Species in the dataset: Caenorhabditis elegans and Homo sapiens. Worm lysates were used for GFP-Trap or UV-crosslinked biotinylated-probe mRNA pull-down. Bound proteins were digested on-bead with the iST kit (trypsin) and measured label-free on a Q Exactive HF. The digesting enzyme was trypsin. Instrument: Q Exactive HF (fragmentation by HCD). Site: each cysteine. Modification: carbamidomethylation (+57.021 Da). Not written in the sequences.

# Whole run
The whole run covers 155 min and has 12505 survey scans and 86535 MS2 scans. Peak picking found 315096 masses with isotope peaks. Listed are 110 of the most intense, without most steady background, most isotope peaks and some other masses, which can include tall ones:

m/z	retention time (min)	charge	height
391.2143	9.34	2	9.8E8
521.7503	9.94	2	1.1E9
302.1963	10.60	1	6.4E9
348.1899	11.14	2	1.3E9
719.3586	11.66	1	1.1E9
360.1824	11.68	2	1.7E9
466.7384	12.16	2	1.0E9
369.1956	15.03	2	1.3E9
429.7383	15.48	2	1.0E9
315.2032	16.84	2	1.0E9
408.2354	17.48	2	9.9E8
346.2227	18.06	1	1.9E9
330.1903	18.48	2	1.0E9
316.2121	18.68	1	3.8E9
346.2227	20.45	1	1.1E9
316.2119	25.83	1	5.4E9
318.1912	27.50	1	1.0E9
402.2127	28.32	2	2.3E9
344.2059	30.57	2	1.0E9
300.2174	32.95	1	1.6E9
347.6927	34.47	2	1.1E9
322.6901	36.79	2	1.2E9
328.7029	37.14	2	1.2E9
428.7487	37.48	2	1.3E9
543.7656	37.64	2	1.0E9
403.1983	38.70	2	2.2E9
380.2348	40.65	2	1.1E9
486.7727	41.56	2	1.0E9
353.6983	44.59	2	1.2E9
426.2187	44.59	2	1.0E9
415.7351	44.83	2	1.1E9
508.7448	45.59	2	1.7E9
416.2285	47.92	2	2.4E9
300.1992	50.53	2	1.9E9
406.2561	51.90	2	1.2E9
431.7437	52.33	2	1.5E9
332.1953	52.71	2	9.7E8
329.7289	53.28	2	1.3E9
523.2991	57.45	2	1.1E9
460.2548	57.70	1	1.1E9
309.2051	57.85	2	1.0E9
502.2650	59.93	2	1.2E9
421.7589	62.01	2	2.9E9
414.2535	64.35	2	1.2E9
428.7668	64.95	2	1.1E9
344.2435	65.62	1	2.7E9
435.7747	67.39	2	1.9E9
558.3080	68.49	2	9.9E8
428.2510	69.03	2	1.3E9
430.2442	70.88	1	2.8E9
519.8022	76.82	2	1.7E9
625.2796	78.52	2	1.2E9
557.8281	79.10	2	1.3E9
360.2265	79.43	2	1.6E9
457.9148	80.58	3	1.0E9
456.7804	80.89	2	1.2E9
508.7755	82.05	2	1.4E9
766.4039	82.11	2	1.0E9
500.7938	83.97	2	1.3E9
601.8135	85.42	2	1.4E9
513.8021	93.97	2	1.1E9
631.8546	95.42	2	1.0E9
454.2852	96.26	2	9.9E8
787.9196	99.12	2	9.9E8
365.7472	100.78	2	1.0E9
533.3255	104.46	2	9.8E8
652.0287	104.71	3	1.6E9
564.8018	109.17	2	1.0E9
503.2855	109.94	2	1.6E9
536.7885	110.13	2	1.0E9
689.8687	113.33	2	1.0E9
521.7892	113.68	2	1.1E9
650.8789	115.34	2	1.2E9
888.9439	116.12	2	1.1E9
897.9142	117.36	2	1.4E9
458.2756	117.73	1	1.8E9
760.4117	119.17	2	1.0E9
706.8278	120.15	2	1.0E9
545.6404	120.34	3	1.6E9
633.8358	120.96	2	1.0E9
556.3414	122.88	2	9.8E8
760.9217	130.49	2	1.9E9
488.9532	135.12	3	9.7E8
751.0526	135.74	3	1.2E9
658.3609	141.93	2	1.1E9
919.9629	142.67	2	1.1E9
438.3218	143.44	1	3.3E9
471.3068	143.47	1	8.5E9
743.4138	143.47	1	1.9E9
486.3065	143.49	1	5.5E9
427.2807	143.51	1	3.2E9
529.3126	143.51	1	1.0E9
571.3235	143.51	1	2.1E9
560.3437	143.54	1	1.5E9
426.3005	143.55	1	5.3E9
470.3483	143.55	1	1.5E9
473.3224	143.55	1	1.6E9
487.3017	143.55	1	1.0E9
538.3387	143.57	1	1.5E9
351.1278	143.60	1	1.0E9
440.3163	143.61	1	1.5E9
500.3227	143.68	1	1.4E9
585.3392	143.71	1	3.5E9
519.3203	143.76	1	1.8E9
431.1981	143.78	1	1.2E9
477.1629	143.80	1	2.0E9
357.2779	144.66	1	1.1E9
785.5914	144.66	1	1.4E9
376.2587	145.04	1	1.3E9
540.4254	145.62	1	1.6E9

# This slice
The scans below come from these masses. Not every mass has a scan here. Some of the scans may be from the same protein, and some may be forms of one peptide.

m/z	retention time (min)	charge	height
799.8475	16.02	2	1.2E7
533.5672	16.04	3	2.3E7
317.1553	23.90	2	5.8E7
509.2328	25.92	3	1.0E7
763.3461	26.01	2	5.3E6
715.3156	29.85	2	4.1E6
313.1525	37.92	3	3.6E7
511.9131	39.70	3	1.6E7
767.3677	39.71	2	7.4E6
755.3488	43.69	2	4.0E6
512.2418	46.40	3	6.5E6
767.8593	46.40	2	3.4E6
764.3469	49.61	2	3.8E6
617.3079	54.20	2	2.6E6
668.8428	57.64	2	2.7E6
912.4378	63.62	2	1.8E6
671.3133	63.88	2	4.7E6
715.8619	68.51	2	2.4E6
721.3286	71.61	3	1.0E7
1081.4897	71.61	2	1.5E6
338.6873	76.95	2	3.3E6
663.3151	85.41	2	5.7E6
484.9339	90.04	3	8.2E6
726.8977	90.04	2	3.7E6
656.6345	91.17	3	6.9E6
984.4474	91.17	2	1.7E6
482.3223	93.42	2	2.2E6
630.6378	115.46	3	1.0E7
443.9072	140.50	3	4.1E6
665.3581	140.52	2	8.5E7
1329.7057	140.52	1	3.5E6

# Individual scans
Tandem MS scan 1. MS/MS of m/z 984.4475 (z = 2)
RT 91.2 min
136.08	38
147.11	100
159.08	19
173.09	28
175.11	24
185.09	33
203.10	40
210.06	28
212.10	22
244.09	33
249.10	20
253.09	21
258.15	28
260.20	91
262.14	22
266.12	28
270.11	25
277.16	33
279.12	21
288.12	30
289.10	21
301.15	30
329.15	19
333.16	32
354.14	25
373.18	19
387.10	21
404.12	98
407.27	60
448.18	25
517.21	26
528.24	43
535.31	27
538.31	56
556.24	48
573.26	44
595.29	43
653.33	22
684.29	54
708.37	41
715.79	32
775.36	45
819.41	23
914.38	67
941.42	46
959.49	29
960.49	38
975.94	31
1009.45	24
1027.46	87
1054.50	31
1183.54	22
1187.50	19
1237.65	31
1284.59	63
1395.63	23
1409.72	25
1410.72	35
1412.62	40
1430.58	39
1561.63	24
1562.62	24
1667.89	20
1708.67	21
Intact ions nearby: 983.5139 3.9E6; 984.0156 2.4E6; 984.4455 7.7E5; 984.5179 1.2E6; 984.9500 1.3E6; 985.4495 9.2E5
ID: TTTDHQTEICQDMFLK, probability 99%
Protein: Methionine--tRNA ligase, cytoplasmic (mars-1, Q20970)
Peaks accounted for: 147.11 is y1, 175.11 is a2, 185.09 is b2-H2O, 203.10 is b2, 244.09 is int(QD), 253.09 is int(DH), 260.20 is y2, 266.12 is int(HQ), 279.12 is int(MF), 289.10 is int(CQ), 354.14 is int(TDH), 404.12 is int(CQD), 407.27 is y3, 517.21 is int(ICQD), 528.24 is a5, 538.31 is y4, 556.24 is b5, 653.33 is y5, 684.29 is b6, 715.79 is b12++, 775.36 is y12++, 914.38 is b8, 941.42 is y7, 975.94 is parent-NH3++, 1009.45 is b9-H2O, 1027.46 is b9, 1054.50 is y8, 1183.54 is y9, 1187.50 is b10, 1284.59 is y10, 1395.63 is y11-NH3, 1430.58 is b12, 1561.63 is b13, 1708.67 is b14

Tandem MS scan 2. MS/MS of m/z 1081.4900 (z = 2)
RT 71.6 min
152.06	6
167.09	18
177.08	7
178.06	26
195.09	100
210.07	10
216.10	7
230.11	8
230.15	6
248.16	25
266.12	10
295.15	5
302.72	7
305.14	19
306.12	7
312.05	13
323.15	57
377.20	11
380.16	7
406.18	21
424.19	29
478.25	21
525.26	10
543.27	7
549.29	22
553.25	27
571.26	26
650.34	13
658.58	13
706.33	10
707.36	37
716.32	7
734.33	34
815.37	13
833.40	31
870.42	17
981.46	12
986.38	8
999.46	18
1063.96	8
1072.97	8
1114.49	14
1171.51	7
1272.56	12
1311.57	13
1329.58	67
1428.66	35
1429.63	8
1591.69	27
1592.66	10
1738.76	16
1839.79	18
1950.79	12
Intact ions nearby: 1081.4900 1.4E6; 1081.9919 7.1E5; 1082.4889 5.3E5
ID: GHQTFYVGGTDEYGTATETK, probability 99%
Protein: Methionine--tRNA ligase, cytoplasmic (mars-1, Q20970)
Peaks accounted for: 167.09 is a2, 177.08 is b2-H2O, 195.09 is b2, 216.10 is int(GGT), 230.11 is int(QT), 230.15 is y2-H2O, 248.16 is y2, 266.12 is int(HQ), 305.14 is b3-H2O, 306.12 is b3-NH3, 323.15 is b3, 377.20 is y3, 406.18 is b4-H2O, 424.19 is b4, 478.25 is y4, 543.27 is a5, 549.29 is y5, 553.25 is b5-H2O, 571.26 is b5, 650.34 is y6, 706.33 is a6, 707.36 is y7, 716.32 is b6-H2O, 734.33 is b6, 815.37 is b7-H2O, 833.40 is b7, 870.42 is y8, 981.46 is y9-H2O, 999.46 is y9, 1072.97 is parent-NH3++, 1114.49 is y10, 1272.56 is y12, 1311.57 is y13-H2O, 1329.58 is y13, 1428.66 is y14, 1738.76 is y16

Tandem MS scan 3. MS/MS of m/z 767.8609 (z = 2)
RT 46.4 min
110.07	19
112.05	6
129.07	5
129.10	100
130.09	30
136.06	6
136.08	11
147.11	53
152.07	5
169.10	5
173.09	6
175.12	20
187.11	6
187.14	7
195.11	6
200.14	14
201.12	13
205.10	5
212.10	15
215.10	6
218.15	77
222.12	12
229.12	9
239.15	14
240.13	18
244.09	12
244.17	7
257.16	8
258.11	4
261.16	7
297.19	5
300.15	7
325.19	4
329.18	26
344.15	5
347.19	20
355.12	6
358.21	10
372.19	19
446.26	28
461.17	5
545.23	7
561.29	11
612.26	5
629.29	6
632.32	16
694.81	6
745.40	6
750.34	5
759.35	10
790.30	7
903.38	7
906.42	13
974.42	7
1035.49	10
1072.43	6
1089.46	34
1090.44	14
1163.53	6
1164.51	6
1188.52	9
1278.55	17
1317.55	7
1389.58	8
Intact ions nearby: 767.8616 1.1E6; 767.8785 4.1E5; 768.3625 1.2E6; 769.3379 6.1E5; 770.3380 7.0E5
ID: KQDQ[Deamidated]ECLADVEAK, probability 90%
Protein: Probable 4-aminobutyrate aminotransferase, mitochondrial (gta-1, Q21217)
Peaks accounted for: 129.10 is y1-H2O, 130.09 is y1-NH3, 147.11 is y1, 187.11 is int(DV-CO), 200.14 is y2-H2O, 201.12 is y2-NH3, 215.10 is int(DV), 218.15 is y2, 229.12 is int(VE), 239.15 is b2-H2O, 240.13 is b2-NH3, 244.09 is int(QD), 257.16 is b2, 300.15 is int(LAD), 329.18 is y3-H2O, 344.15 is int(DVE), 347.19 is y3, 372.19 is b3, 446.26 is y4, 545.23 is b9++, 561.29 is y5, 612.26 is b5-H2O, 632.32 is y6, 694.81 is b12++, 745.40 is y7, 759.35 is parent-NH3++, 790.30 is b6, 903.38 is b7, 974.42 is b8, 1072.43 is b9-NH3, 1089.46 is b9, 1163.53 is y10, 1188.52 is b10, 1278.55 is y11, 1317.55 is b11, 1389.58 is y12-NH3

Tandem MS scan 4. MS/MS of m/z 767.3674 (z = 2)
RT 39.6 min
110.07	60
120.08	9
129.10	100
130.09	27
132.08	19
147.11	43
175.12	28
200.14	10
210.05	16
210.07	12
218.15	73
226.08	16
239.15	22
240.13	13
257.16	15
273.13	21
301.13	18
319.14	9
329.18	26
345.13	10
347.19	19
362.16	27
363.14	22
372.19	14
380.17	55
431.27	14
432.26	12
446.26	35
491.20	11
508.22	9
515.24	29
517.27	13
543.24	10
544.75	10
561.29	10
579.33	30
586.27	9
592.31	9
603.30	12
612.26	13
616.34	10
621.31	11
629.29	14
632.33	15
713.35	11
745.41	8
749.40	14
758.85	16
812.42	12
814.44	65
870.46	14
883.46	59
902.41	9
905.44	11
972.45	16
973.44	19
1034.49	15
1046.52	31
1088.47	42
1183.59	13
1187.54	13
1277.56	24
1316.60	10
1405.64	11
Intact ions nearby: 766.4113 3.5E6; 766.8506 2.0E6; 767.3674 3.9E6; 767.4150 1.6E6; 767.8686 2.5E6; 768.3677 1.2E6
Against scan 3, this peptide measures about 0.99 Da lighter. Shared peaks include that scan's b3, y1, y2, y3, y4, y5, y6 and y7. Moved by the same mass, divided by the ion's charge: that scan's b7 to 902.41, b8 to 973.44, b9 to 1088.47, b9++ to 544.75, b10 to 1187.54.
ID: KQDQECLADVEAK, probability 99%
Protein: Probable 4-aminobutyrate aminotransferase, mitochondrial (gta-1, Q21217)
Peaks accounted for: 129.10 is y1-H2O, 130.09 is y1-NH3, 147.11 is y1, 200.14 is y2-H2O, 218.15 is y2, 239.15 is b2-H2O, 240.13 is b2-NH3, 257.16 is b2, 329.18 is y3-H2O, 347.19 is y3, 372.19 is b3, 446.26 is y4, 544.75 is b9++, 561.29 is y5, 612.26 is b5-NH3, 629.29 is b5, 632.33 is y6, 745.41 is y7, 758.85 is parent-NH3++, 902.41 is b7, 905.44 is y8, 973.44 is b8, 1034.49 is y9, 1088.47 is b9, 1187.54 is b10, 1277.56 is y11, 1316.60 is b11, 1405.64 is y12

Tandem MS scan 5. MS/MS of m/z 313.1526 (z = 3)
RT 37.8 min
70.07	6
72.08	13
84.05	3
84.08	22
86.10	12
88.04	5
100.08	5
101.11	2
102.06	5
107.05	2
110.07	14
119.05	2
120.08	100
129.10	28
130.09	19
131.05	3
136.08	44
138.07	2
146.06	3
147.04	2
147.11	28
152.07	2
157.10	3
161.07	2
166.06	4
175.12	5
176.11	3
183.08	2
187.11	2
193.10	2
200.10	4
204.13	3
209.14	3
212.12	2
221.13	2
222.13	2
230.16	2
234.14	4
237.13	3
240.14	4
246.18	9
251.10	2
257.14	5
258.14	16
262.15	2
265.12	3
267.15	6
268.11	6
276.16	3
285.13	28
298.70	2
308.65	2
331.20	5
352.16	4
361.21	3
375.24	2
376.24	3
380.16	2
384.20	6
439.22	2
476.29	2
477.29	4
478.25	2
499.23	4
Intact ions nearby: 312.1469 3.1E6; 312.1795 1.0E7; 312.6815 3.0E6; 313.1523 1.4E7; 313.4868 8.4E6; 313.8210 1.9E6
ID: FHVDYEK, probability 99%
Protein: Probable 4-aminobutyrate aminotransferase, mitochondrial (gta-1, Q21217)
Peaks accounted for: 72.08 is V immonium, 84.05 is E-H2O immonium, 84.08 is K-NH3 immonium, 88.04 is D immonium, 101.11 is K immonium, 102.06 is E immonium, 110.07 is H immonium, 120.08 is F immonium, 129.10 is y1-H2O, 130.09 is y1-NH3, 136.08 is Y immonium, 147.11 is y1, 209.14 is int(HV-CO), 237.13 is int(HV), 257.14 is a2, 258.14 is y2-H2O, 276.16 is y2, 285.13 is b2, 352.16 is int(HVD), 384.20 is b3, 439.22 is y3, 499.23 is b4

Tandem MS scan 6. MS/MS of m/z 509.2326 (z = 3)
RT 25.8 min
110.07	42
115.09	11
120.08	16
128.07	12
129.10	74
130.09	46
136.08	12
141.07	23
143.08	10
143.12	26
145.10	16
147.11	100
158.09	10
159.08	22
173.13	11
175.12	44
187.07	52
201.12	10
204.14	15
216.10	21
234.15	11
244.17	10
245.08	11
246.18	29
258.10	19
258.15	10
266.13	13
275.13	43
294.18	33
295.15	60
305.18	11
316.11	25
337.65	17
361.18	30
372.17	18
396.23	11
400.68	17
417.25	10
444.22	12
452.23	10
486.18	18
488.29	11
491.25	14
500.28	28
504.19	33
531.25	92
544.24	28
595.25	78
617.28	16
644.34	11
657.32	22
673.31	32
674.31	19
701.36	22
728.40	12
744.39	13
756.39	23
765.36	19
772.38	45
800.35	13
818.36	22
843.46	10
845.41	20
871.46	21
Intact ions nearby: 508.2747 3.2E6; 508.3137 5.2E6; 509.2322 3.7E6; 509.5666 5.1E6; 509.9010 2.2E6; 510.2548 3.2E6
ID: HHN[Deamidated]GGIGSGISM[Oxidation]GER, probability 95%
Protein: SXP/RAL-2 family protein Ani s 5-like cation-binding domain-containing protein (srlf-7, Q18577)
Peaks accounted for: 110.07 is H immonium, 158.09 is y1-NH3, 175.12 is y1, 258.15 is int(IGS), 275.13 is b2, 337.65 is b7++, 361.18 is y3, 372.17 is b8-H2O++, 400.68 is b9-H2O++, 444.22 is y4-CH4SO, 486.18 is b5-H2O, 504.19 is b5, 531.25 is y11-H2O++, 595.25 is y5, 617.28 is b6, 644.34 is y6-CH4SO, 701.36 is y7-CH4SO, 765.36 is y7, 800.35 is b9-H2O, 818.36 is b9, 845.41 is y9-CH4SO

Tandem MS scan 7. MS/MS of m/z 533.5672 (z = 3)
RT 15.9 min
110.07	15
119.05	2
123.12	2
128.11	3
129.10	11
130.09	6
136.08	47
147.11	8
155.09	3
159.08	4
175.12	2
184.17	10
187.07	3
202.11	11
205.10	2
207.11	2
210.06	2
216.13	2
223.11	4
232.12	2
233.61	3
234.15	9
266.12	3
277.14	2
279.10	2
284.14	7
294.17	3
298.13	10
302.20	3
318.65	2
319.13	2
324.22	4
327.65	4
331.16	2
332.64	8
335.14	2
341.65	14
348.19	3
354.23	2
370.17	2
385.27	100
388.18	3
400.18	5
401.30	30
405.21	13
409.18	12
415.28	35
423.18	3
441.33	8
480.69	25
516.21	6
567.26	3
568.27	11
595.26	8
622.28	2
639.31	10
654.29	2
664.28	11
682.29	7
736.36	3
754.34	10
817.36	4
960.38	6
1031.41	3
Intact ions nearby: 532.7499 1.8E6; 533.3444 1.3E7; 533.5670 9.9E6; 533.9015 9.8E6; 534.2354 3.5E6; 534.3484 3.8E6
ID: HRDGESYDAYGNSK, probability 99%
Protein: SXP/RAL-2 family protein Ani s 5-like cation-binding domain-containing protein (srlf-7, Q18577)
Peaks accounted for: 110.07 is H immonium, 129.10 is y1-H2O, 130.09 is y1-NH3, 136.08 is Y immonium, 147.11 is y1, 159.08 is int(GE-CO), 187.07 is int(GE), 205.10 is b3++, 216.13 is y2-H2O, 233.61 is b4++, 234.15 is y2, 277.14 is b2-NH3, 279.10 is int(YD), 294.17 is b2, 298.13 is b5++, 331.16 is y3-NH3, 332.64 is b6-H2O++, 335.14 is int(YGN), 341.65 is b6++, 348.19 is y3, 388.18 is y4-NH3, 405.21 is y4, 423.18 is b7++, 480.69 is b8++, 516.21 is b9++, 567.26 is a5, 568.27 is y5, 595.26 is b5, 622.28 is y6-NH3, 639.31 is y6, 654.29 is a6, 664.28 is b6-H2O, 682.29 is b6, 754.34 is y7, 960.38 is b8, 1031.41 is b9

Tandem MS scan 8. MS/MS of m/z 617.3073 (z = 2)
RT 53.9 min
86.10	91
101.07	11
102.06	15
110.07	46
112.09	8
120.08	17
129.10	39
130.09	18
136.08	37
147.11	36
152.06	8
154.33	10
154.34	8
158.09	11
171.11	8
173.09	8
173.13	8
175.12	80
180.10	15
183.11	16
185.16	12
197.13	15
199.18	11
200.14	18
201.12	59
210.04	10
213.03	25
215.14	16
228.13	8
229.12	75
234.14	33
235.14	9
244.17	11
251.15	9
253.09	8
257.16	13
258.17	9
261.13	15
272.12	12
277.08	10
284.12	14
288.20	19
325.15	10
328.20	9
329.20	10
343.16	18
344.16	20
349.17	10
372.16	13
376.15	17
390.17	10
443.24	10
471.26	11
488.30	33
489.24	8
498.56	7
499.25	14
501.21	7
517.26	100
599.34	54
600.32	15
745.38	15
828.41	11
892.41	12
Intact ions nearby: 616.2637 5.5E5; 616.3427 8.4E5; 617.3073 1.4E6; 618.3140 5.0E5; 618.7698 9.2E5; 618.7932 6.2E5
ID: VEIM[Oxidation]EVPADSK, probability 99%
Protein: Methionine--tRNA ligase, cytoplasmic (mars-1, Q20970)
Peaks accounted for: 86.10 is L/I immonium, 102.06 is E immonium, 129.10 is y1-H2O, 130.09 is y1-NH3, 147.11 is y1, 201.12 is a2, 229.12 is b2, 234.14 is y2, 284.12 is int(PAD), 349.17 is y3, 372.16 is int(EIM[Oxidation]-H2O), 376.15 is int(M[Oxidation]EV), 390.17 is int(EIM[Oxidation]), 489.24 is b4, 499.25 is y5-H2O, 517.26 is y5, 745.38 is y7, 828.41 is y8-CH4SO, 892.41 is y8

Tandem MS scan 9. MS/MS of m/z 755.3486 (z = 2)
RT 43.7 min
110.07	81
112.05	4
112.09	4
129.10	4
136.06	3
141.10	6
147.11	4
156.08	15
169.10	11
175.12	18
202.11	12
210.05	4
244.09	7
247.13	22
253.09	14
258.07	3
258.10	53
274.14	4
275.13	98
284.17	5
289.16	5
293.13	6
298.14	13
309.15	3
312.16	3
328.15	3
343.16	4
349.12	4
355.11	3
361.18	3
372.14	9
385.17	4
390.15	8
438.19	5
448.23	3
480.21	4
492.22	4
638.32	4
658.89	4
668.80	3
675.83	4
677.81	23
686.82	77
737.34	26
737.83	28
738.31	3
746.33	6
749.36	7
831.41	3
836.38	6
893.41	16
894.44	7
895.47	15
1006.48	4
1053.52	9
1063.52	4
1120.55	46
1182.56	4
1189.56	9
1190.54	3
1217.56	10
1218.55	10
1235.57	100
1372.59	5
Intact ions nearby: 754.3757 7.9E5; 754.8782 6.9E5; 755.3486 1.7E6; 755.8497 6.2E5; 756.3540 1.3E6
Relative to scan 6, this peptide measures about 15.99 Da lighter. Shared peaks include that scan's b2, y1 and y3. Shifted by that mass: scan 6's y7 to 749.36.
ID: HHN[Deamidated]GGIGSGISMGER, probability 99%
Protein: SXP/RAL-2 family protein Ani s 5-like cation-binding domain-containing protein (srlf-7, Q18577)
Peaks accounted for: 110.07 is H immonium, 112.09 is R-NH3 immonium, 175.12 is y1, 247.13 is a2, 253.09 is int(HN[Deamidated]), 275.13 is b2, 343.16 is int(N[Deamidated]GGI), 361.18 is y3, 372.14 is b3-H2O, 390.15 is b3, 492.22 is y4, 677.81 is y14-H2O++, 686.82 is y14++, 746.33 is parent-H2O++, 749.36 is y7, 836.38 is y8, 893.41 is y9, 1006.48 is y10, 1063.52 is y11, 1120.55 is y12, 1217.56 is y13-H2O, 1218.55 is y13-NH3, 1235.57 is y13

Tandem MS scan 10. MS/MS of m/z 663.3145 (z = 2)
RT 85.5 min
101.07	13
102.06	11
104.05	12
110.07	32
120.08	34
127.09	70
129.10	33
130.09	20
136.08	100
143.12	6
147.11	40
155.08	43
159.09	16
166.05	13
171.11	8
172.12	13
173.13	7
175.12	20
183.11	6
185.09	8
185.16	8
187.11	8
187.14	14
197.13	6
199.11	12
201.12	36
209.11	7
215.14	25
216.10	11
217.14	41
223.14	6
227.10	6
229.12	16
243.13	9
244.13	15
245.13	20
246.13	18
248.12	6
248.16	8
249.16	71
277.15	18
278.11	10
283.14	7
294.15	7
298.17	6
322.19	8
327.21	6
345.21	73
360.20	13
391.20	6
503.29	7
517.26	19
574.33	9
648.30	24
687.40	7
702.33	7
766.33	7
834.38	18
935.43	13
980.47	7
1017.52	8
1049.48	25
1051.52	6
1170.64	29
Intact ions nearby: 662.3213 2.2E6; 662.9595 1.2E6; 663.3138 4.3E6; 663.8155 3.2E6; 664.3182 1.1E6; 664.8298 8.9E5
ID: IYNTWMGDPTK, probability 99%
Protein: Probable 4-aminobutyrate aminotransferase, mitochondrial (gta-1, Q21217)
Peaks accounted for: 104.05 is M immonium, 129.10 is y1-H2O, 130.09 is y1-NH3, 136.08 is Y immonium, 147.11 is y1, 159.09 is W immonium, 248.16 is y2, 249.16 is a2, 277.15 is b2, 327.21 is y3-H2O, 345.21 is y3, 391.20 is b3, 517.26 is y5, 648.30 is y6, 834.38 is y7, 935.43 is y8, 1049.48 is y9

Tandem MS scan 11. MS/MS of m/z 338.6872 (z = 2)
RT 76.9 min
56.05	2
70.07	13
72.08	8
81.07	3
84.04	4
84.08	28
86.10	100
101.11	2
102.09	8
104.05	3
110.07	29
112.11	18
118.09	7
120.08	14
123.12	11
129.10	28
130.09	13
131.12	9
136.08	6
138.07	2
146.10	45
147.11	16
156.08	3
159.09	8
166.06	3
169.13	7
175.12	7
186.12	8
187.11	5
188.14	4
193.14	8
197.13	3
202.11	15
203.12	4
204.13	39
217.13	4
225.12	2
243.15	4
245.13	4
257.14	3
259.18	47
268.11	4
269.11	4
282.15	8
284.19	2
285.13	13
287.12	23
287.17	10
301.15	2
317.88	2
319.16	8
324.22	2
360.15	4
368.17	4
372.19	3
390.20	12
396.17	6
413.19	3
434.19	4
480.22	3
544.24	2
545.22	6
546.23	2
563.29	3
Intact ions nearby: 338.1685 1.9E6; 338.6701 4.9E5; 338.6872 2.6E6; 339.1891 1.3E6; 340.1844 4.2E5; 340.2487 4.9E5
ID: KGTADGK, probability 55%; else TKGAN[Deamidated]GK, probability 10%; else another sequence or form, probability 35%
The evidence is split between these peptides.
Peaks accounted for (top candidate): 84.08 is K-NH3 immonium, 101.11 is a1, 129.10 is y1-H2O, 130.09 is y1-NH3, 147.11 is y1, 186.12 is b2, 187.11 is y2-NH3, 204.13 is y2, 287.17 is b3, 301.15 is y3-H2O, 319.16 is y3, 372.19 is y4-H2O, 390.20 is y4

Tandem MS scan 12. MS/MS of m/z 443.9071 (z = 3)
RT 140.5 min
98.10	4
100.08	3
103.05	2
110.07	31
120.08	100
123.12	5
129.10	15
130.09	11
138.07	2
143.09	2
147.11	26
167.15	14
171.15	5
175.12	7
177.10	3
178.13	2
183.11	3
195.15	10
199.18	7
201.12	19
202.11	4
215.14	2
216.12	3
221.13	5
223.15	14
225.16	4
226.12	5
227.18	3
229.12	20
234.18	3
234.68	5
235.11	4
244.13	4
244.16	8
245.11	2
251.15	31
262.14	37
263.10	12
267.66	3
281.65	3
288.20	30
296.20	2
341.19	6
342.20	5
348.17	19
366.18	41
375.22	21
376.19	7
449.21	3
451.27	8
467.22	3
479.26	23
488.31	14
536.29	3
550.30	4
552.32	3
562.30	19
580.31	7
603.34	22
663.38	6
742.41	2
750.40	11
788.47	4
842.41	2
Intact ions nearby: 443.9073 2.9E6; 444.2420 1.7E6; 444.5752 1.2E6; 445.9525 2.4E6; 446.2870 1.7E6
ID: HLDLTFDLLDK, probability 99%
Protein: Probable 4-aminobutyrate aminotransferase, mitochondrial (gta-1, Q21217)
Peaks accounted for: 110.07 is H immonium, 120.08 is F immonium, 129.10 is y1-H2O, 130.09 is y1-NH3, 147.11 is y1, 199.18 is int(LL-CO), 201.12 is int(LD-CO), 215.14 is int(LT), 227.18 is int(LL), 229.12 is int(LD), 235.11 is int(FD-CO), 244.13 is y2-H2O, 245.11 is y2-NH3, 251.15 is b2, 262.14 is y2, 263.10 is int(FD), 281.65 is b5-H2O++, 342.20 is int(LDL), 348.17 is b3-H2O, 366.18 is b3, 375.22 is y3, 376.19 is int(FDL), 451.27 is a4, 479.26 is b4, 488.31 is y4, 552.32 is a5, 562.30 is b5-H2O, 580.31 is b5, 603.34 is y5, 750.40 is y6, 842.41 is b7

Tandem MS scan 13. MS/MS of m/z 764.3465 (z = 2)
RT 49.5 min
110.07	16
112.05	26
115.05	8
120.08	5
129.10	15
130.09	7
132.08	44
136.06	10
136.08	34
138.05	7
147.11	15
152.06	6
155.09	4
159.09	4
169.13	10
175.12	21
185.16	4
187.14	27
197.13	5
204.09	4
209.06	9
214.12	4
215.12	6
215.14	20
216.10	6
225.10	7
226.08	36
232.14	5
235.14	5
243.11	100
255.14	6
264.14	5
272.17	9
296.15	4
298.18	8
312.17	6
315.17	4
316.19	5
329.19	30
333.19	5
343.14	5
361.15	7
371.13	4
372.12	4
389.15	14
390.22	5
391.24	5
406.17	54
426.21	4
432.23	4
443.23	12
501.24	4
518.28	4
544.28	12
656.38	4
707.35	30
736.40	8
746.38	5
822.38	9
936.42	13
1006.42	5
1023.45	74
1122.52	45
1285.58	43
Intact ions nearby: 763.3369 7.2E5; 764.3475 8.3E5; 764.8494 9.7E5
ID: NQYVSNDYTNPGR, probability 99%
Protein: Protein containing ALS2cr12 (ALS2CR12) signature (pals-33, O01622)
Peaks accounted for: 136.08 is Y immonium, 175.12 is y1, 216.10 is int(TN), 225.10 is b2-H2O, 226.08 is b2-NH3, 232.14 is y2, 243.11 is b2, 312.17 is y3-NH3, 329.19 is y3, 389.15 is b3-NH3, 406.17 is b3, 426.21 is y4-NH3, 443.23 is y4, 544.28 is y5, 707.35 is y6, 936.42 is y8, 1006.42 is y9-NH3, 1023.45 is y9, 1122.52 is y10, 1285.58 is y11

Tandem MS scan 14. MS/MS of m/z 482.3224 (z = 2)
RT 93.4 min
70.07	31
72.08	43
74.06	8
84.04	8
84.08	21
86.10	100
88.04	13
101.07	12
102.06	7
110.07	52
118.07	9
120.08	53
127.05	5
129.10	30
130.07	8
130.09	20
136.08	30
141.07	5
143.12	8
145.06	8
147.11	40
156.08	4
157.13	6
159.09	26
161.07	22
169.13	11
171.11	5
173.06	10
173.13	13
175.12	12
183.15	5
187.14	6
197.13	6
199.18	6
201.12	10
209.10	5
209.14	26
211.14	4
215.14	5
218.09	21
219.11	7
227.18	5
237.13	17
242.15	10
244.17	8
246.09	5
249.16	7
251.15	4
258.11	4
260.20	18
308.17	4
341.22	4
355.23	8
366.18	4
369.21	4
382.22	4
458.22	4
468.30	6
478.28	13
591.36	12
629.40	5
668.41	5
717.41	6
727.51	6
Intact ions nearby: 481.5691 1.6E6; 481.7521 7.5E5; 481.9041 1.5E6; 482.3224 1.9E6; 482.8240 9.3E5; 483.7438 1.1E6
ID: HVLQILLK, probability 99%
Protein: Protein containing ALS2cr12 (ALS2CR12) signature (pals-33, O01622)
Peaks accounted for: 72.08 is V immonium, 84.04 is Q-NH3 immonium, 84.08 is K-NH3 immonium, 86.10 is L/I immonium, 101.07 is Q immonium, 110.07 is H immonium, 129.10 is y1-H2O, 130.09 is y1-NH3, 147.11 is y1, 209.14 is a2, 237.13 is b2, 260.20 is y2, 341.22 is int(VLQ), 355.23 is int(LQI), 478.28 is b4, 591.36 is b5, 727.51 is y6

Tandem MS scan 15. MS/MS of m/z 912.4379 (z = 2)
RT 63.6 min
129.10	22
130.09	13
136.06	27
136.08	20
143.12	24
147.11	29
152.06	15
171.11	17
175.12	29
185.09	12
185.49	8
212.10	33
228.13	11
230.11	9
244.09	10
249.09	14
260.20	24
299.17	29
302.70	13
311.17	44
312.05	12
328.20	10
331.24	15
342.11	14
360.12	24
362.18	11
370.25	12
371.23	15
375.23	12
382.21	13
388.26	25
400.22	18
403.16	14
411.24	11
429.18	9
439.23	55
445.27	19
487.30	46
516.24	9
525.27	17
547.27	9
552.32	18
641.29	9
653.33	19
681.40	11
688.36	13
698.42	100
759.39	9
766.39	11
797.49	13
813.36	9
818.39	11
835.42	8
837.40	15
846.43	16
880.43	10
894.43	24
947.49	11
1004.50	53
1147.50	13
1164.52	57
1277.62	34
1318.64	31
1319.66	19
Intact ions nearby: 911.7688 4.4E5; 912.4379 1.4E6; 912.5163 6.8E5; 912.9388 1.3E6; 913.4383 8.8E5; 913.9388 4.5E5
ID: AVQTM[Oxidation]LCGTSANENAIK, probability 99%
Protein: Probable 4-aminobutyrate aminotransferase, mitochondrial (gta-1, Q21217)
Peaks accounted for: 129.10 is y1-H2O, 130.09 is y1-NH3, 143.12 is a2, 147.11 is y1, 171.11 is b2, 260.20 is y2, 299.17 is b3, 331.24 is y3, 362.18 is int(TM[Oxidation]L), 382.21 is b4-H2O, 400.22 is b4, 445.27 is y4, 688.36 is y6, 759.39 is y7, 818.39 is y15-H2O++, 846.43 is y8, 947.49 is y9, 1004.50 is y10, 1147.50 is y11-NH3, 1164.52 is y11, 1277.62 is y12

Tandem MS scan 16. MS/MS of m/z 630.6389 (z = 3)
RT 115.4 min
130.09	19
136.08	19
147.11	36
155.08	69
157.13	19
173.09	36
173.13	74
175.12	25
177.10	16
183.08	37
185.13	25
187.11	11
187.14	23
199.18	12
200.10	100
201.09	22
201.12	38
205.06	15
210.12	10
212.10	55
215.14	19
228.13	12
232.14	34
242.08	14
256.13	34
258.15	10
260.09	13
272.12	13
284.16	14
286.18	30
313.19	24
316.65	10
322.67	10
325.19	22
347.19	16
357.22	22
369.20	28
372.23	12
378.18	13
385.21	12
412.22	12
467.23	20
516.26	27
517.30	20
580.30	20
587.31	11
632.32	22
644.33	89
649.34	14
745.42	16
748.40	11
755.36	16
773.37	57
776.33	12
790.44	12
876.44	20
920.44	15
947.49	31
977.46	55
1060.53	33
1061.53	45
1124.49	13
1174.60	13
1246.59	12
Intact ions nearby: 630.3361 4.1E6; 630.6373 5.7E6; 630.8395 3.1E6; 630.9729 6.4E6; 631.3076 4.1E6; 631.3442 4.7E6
ID: PGTPNLSVM[Oxidation]GFEGAFHGR, probability 99%
Protein: Probable 4-aminobutyrate aminotransferase, mitochondrial (gta-1, Q21217)
Peaks accounted for: 155.08 is b2, 175.12 is y1, 228.13 is a3, 232.14 is y2, 256.13 is b3, 322.67 is y6++, 325.19 is int(PNL), 369.20 is y3, 378.18 is y7-H2O++, 412.22 is int(PNLS), 467.23 is b5, 516.26 is y4, 580.30 is b6, 587.31 is y5, 644.33 is y6, 649.34 is b7-H2O, 748.40 is b8-H2O, 755.36 is y7-H2O, 773.37 is y7, 920.44 is y8, 977.46 is y9, 1124.49 is y10, 1246.59 is b12

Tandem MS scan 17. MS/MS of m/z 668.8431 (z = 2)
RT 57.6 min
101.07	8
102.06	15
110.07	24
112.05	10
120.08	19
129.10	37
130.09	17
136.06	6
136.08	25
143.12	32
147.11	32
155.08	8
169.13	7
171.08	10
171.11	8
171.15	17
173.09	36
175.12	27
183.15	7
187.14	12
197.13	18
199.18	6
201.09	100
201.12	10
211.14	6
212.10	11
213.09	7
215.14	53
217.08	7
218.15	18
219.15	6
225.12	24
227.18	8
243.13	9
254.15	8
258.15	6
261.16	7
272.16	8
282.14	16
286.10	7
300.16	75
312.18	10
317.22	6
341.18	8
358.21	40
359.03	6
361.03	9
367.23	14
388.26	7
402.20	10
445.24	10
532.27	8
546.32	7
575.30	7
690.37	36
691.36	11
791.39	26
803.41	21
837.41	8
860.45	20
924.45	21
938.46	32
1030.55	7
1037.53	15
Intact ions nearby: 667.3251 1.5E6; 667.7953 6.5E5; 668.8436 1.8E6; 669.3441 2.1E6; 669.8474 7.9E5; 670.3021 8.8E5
ID: AEVVFTGTSSPNK, probability 99%
Protein: Gastrulation defective protein 1 (gad-1, O16519)
Peaks accounted for: 102.06 is E immonium, 120.08 is F immonium, 129.10 is y1-H2O, 130.09 is y1-NH3, 147.11 is y1, 173.09 is a2, 201.09 is b2, 212.10 is int(PN), 261.16 is y2, 272.16 is a3, 282.14 is b3-H2O, 300.16 is b3, 341.18 is y3-NH3, 358.21 is y3, 445.24 is y4, 532.27 is y5, 791.39 is y8, 938.46 is y9, 1037.53 is y10

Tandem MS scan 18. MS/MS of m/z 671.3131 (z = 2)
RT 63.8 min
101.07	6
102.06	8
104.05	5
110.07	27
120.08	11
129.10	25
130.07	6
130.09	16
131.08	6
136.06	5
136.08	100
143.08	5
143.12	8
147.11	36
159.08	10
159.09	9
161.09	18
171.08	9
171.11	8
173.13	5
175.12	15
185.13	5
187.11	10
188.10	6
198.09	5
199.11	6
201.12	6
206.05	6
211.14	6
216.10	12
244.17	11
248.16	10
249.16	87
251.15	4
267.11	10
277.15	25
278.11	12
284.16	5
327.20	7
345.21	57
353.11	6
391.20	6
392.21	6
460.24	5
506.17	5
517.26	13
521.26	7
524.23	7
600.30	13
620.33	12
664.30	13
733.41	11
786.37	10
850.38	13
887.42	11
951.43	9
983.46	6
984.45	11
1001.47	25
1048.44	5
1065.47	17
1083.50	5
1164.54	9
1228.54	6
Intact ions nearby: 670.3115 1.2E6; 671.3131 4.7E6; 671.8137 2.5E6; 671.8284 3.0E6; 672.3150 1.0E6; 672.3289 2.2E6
Relative to scan 10, this peptide measures about 16.00 Da heavier. Shared peaks include scan 10's b2, b3, y1, y2, y3 and y5. Moved by the same mass: that scan's y6 to 664.30, y7 to 850.38, y8 to 951.43, y9 to 1065.47.
ID: IYNTWM[Oxidation]GDPTK, probability 99%
Protein: Probable 4-aminobutyrate aminotransferase, mitochondrial (gta-1, Q21217)
Peaks accounted for: 104.05 is M immonium, 129.10 is y1-H2O, 130.09 is y1-NH3, 136.08 is Y immonium, 147.11 is y1, 159.09 is W immonium, 171.11 is int(PT-CO), 188.10 is int(NT-CO), 198.09 is int(NT-H2O), 199.11 is int(PT), 216.10 is int(NT), 248.16 is y2, 249.16 is a2, 277.15 is b2, 278.11 is int(YN), 327.20 is y3-H2O, 345.21 is y3, 391.20 is b3, 460.24 is y4, 506.17 is int(WM[Oxidation]GD), 517.26 is y5, 524.23 is y9-H2O++, 600.30 is y6-CH4SO, 664.30 is y6, 786.37 is y7-CH4SO, 850.38 is y7, 887.42 is y8-CH4SO, 951.43 is y8, 1001.47 is y9-CH4SO, 1048.44 is y9-NH3, 1065.47 is y9, 1164.54 is y10-CH4SO, 1228.54 is y10

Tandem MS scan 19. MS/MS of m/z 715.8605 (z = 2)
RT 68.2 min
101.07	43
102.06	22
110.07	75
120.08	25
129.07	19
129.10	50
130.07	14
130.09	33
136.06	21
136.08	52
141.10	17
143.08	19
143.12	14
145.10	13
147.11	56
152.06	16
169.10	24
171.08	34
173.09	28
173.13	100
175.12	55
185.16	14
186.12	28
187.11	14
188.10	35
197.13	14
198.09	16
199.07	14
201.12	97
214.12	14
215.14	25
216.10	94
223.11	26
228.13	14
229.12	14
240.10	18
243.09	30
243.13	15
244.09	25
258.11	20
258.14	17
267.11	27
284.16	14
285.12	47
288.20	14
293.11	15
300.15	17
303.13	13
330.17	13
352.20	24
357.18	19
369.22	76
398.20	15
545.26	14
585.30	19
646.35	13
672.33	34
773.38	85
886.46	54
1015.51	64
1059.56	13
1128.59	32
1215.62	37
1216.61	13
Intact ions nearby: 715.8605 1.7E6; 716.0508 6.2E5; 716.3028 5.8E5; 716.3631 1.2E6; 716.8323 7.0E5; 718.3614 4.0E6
ID: NTSLEITSSEPPR, probability 99%
Protein: Protein containing ALS2cr12 (ALS2CR12) signature (pals-33, O01622)
Peaks accounted for: 102.06 is E immonium, 175.12 is y1, 188.10 is a2, 198.09 is b2-H2O, 199.07 is b2-NH3, 216.10 is b2, 285.12 is b3-H2O, 303.13 is b3, 330.17 is int(SLE), 352.20 is y3-NH3, 369.22 is y3, 398.20 is b4-H2O, 545.26 is b5, 585.30 is y5, 672.33 is y6, 773.38 is y7, 886.46 is y8, 1015.51 is y9, 1128.59 is y10, 1215.62 is y11

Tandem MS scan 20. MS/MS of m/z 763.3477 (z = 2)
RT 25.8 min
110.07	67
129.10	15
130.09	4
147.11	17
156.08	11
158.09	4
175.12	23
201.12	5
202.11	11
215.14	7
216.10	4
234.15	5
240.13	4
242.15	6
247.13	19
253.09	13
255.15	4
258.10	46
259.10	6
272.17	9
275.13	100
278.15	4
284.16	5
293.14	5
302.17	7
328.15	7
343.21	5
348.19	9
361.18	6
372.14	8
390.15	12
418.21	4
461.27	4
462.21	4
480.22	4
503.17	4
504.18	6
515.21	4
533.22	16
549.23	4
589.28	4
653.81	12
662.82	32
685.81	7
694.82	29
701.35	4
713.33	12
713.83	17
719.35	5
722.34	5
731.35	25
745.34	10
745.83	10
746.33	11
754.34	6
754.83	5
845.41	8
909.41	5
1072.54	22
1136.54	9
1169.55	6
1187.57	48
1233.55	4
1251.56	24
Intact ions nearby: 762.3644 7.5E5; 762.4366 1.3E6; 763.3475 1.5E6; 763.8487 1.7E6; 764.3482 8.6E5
Same neutral mass as scan 6, in a different charge state and at about the same time. Recurring here: that scan's b2, y1 and y3.
ID: HHN[Deamidated]GGIGSGISM[Oxidation]GER, probability 80%; else another sequence or form, probability 20%
Protein: SXP/RAL-2 family protein Ani s 5-like cation-binding domain-containing protein (srlf-7, Q18577), if the peptide is right
Peaks accounted for: 110.07 is H immonium, 158.09 is y1-NH3, 175.12 is y1, 201.12 is int(IS), 247.13 is a2, 253.09 is int(HN[Deamidated]), 275.13 is b2, 361.18 is y3, 372.14 is b3-H2O, 390.15 is b3, 662.82 is y14-CH4SO++, 685.81 is y14-H2O++, 694.82 is y14++, 701.35 is y7-CH4SO, 731.35 is parent-CH4SO++, 754.34 is parent-H2O++, 754.83 is parent-NH3++, 909.41 is y9, 1072.54 is y12-CH4SO, 1136.54 is y12, 1187.57 is y13-CH4SO, 1233.55 is y13-H2O, 1251.56 is y13

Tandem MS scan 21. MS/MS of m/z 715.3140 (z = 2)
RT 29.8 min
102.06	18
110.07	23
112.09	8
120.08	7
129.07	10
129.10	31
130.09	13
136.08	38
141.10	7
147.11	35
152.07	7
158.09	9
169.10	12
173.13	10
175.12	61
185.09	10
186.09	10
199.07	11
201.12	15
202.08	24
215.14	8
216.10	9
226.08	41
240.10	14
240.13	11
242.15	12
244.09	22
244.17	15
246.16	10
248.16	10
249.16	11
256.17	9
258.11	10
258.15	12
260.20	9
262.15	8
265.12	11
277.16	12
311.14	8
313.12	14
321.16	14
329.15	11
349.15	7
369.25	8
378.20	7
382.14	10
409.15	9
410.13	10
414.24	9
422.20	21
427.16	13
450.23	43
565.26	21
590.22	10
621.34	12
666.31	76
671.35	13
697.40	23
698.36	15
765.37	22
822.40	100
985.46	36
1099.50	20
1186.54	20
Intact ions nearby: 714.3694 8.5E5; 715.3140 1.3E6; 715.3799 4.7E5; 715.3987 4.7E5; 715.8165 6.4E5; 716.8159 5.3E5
ID: ENSNYGVTDSTSR, probability 99%
Protein: Protein containing ALS2cr12 (ALS2CR12) signature (pals-33, O01622)
Peaks accounted for: 102.06 is a1, 112.09 is R-NH3 immonium, 136.08 is Y immonium, 158.09 is y1-NH3, 173.13 is int(VT-CO), 175.12 is y1, 201.12 is int(VT), 202.08 is int(NS), 216.10 is a2, 226.08 is b2-H2O, 240.13 is int(GVT-H2O), 244.09 is b2, 258.15 is int(GVT), 262.15 is y2, 313.12 is b3-H2O, 427.16 is b4-H2O, 450.23 is y4, 565.26 is y5, 590.22 is b5-H2O, 666.31 is y6, 765.37 is y7, 822.40 is y8, 985.46 is y9, 1099.50 is y10, 1186.54 is y11

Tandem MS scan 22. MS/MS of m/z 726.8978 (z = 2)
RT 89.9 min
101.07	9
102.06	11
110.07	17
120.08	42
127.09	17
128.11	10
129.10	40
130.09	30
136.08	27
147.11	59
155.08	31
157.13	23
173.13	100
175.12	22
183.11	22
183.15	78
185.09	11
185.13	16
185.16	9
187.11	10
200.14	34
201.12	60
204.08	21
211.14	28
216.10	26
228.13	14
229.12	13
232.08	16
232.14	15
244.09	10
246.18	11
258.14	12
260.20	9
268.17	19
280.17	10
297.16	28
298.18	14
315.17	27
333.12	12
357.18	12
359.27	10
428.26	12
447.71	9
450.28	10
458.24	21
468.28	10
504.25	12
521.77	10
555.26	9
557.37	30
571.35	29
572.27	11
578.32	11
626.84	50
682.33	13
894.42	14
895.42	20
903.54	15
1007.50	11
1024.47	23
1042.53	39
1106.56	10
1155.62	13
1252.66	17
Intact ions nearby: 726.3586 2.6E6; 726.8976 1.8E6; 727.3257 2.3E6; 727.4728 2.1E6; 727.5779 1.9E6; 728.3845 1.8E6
ID: SLPLGYNHPDLVK, probability 99%
Protein: Probable 4-aminobutyrate aminotransferase, mitochondrial (gta-1, Q21217)
Peaks accounted for: 110.07 is H immonium, 129.10 is y1-H2O, 130.09 is y1-NH3, 136.08 is Y immonium, 147.11 is y1, 173.13 is a2, 183.11 is b2-H2O, 201.12 is b2, 246.18 is y2, 268.17 is int(PLG), 280.17 is b3-H2O, 359.27 is y3, 450.28 is b5-H2O, 468.28 is b5, 521.77 is y9++, 571.35 is y5, 578.32 is y10++, 626.84 is y11++, 682.33 is int(PLGYNH), 1042.53 is y9, 1155.62 is y10, 1252.66 is y11

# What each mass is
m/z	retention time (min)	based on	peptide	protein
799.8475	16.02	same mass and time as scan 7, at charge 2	HRDGESYDAYGNSK	srlf-7
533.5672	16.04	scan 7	HRDGESYDAYGNSK	srlf-7
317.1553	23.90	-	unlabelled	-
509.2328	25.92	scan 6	HHN[Deamidated]GGIGSGISM[Oxidation]GER	srlf-7
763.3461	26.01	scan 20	HHN[Deamidated]GGIGSGISM[Oxidation]GER (uncertain)	srlf-7, if the peptide is right
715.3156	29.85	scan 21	ENSNYGVTDSTSR	pals-33
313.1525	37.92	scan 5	FHVDYEK	gta-1
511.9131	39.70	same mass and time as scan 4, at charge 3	KQDQECLADVEAK	gta-1
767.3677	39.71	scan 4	KQDQECLADVEAK	gta-1
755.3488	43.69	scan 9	HHN[Deamidated]GGIGSGISMGER	srlf-7
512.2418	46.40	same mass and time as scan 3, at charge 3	KQDQ[Deamidated]ECLADVEAK	gta-1
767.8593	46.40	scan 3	KQDQ[Deamidated]ECLADVEAK	gta-1
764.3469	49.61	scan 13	NQYVSNDYTNPGR	pals-33
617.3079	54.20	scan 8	VEIM[Oxidation]EVPADSK	mars-1
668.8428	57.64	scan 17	AEVVFTGTSSPNK	gad-1
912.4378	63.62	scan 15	AVQTM[Oxidation]LCGTSANENAIK	gta-1
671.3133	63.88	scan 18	IYNTWM[Oxidation]GDPTK	gta-1
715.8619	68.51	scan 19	NTSLEITSSEPPR	pals-33
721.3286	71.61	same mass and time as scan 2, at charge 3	GHQTFYVGGTDEYGTATETK	mars-1
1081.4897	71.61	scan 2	GHQTFYVGGTDEYGTATETK	mars-1
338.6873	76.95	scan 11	KGTADGK (uncertain)	-
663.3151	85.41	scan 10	IYNTWMGDPTK	gta-1
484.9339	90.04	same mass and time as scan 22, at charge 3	SLPLGYNHPDLVK	gta-1
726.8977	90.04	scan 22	SLPLGYNHPDLVK	gta-1
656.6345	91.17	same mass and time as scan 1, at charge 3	TTTDHQTEICQDMFLK	mars-1
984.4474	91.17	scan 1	TTTDHQTEICQDMFLK	mars-1
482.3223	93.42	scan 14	HVLQILLK	pals-33
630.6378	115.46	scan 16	PGTPNLSVM[Oxidation]GFEGAFHGR	gta-1
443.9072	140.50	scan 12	HLDLTFDLLDK	gta-1
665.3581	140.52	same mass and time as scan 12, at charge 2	HLDLTFDLLDK	gta-1
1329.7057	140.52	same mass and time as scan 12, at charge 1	HLDLTFDLLDK	gta-1

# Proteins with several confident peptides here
- Scans 1, 2 and 8: 3 peptides of Methionine--tRNA ligase, cytoplasmic (mars-1, Q20970). These scans cover residues 73-92, 128-143 and 841-851 of its 917 residues.
- Scans 3, 4, 5, 10, 12, 15, 16, 18 and 22: 7 peptides of Probable 4-aminobutyrate aminotransferase, mitochondrial (gta-1, Q21217). These scans cover residues 57-63, 86-98, 141-157, 187-204, 248-260, 362-372 and 468-478 of its 483 residues.
- Scans 6, 7 and 9: 2 peptides of SXP/RAL-2 family protein Ani s 5-like cation-binding domain-containing protein (srlf-7, Q18577). These scans cover residues 214-242 of its 251 residues. Scan 20 may belong here too.
- Scans 13, 14, 19 and 21: 4 peptides of Protein containing ALS2cr12 (ALS2CR12) signature (pals-33, O01622). These scans cover residues 21-33, 50-75 and 344-351 of its 436 residues.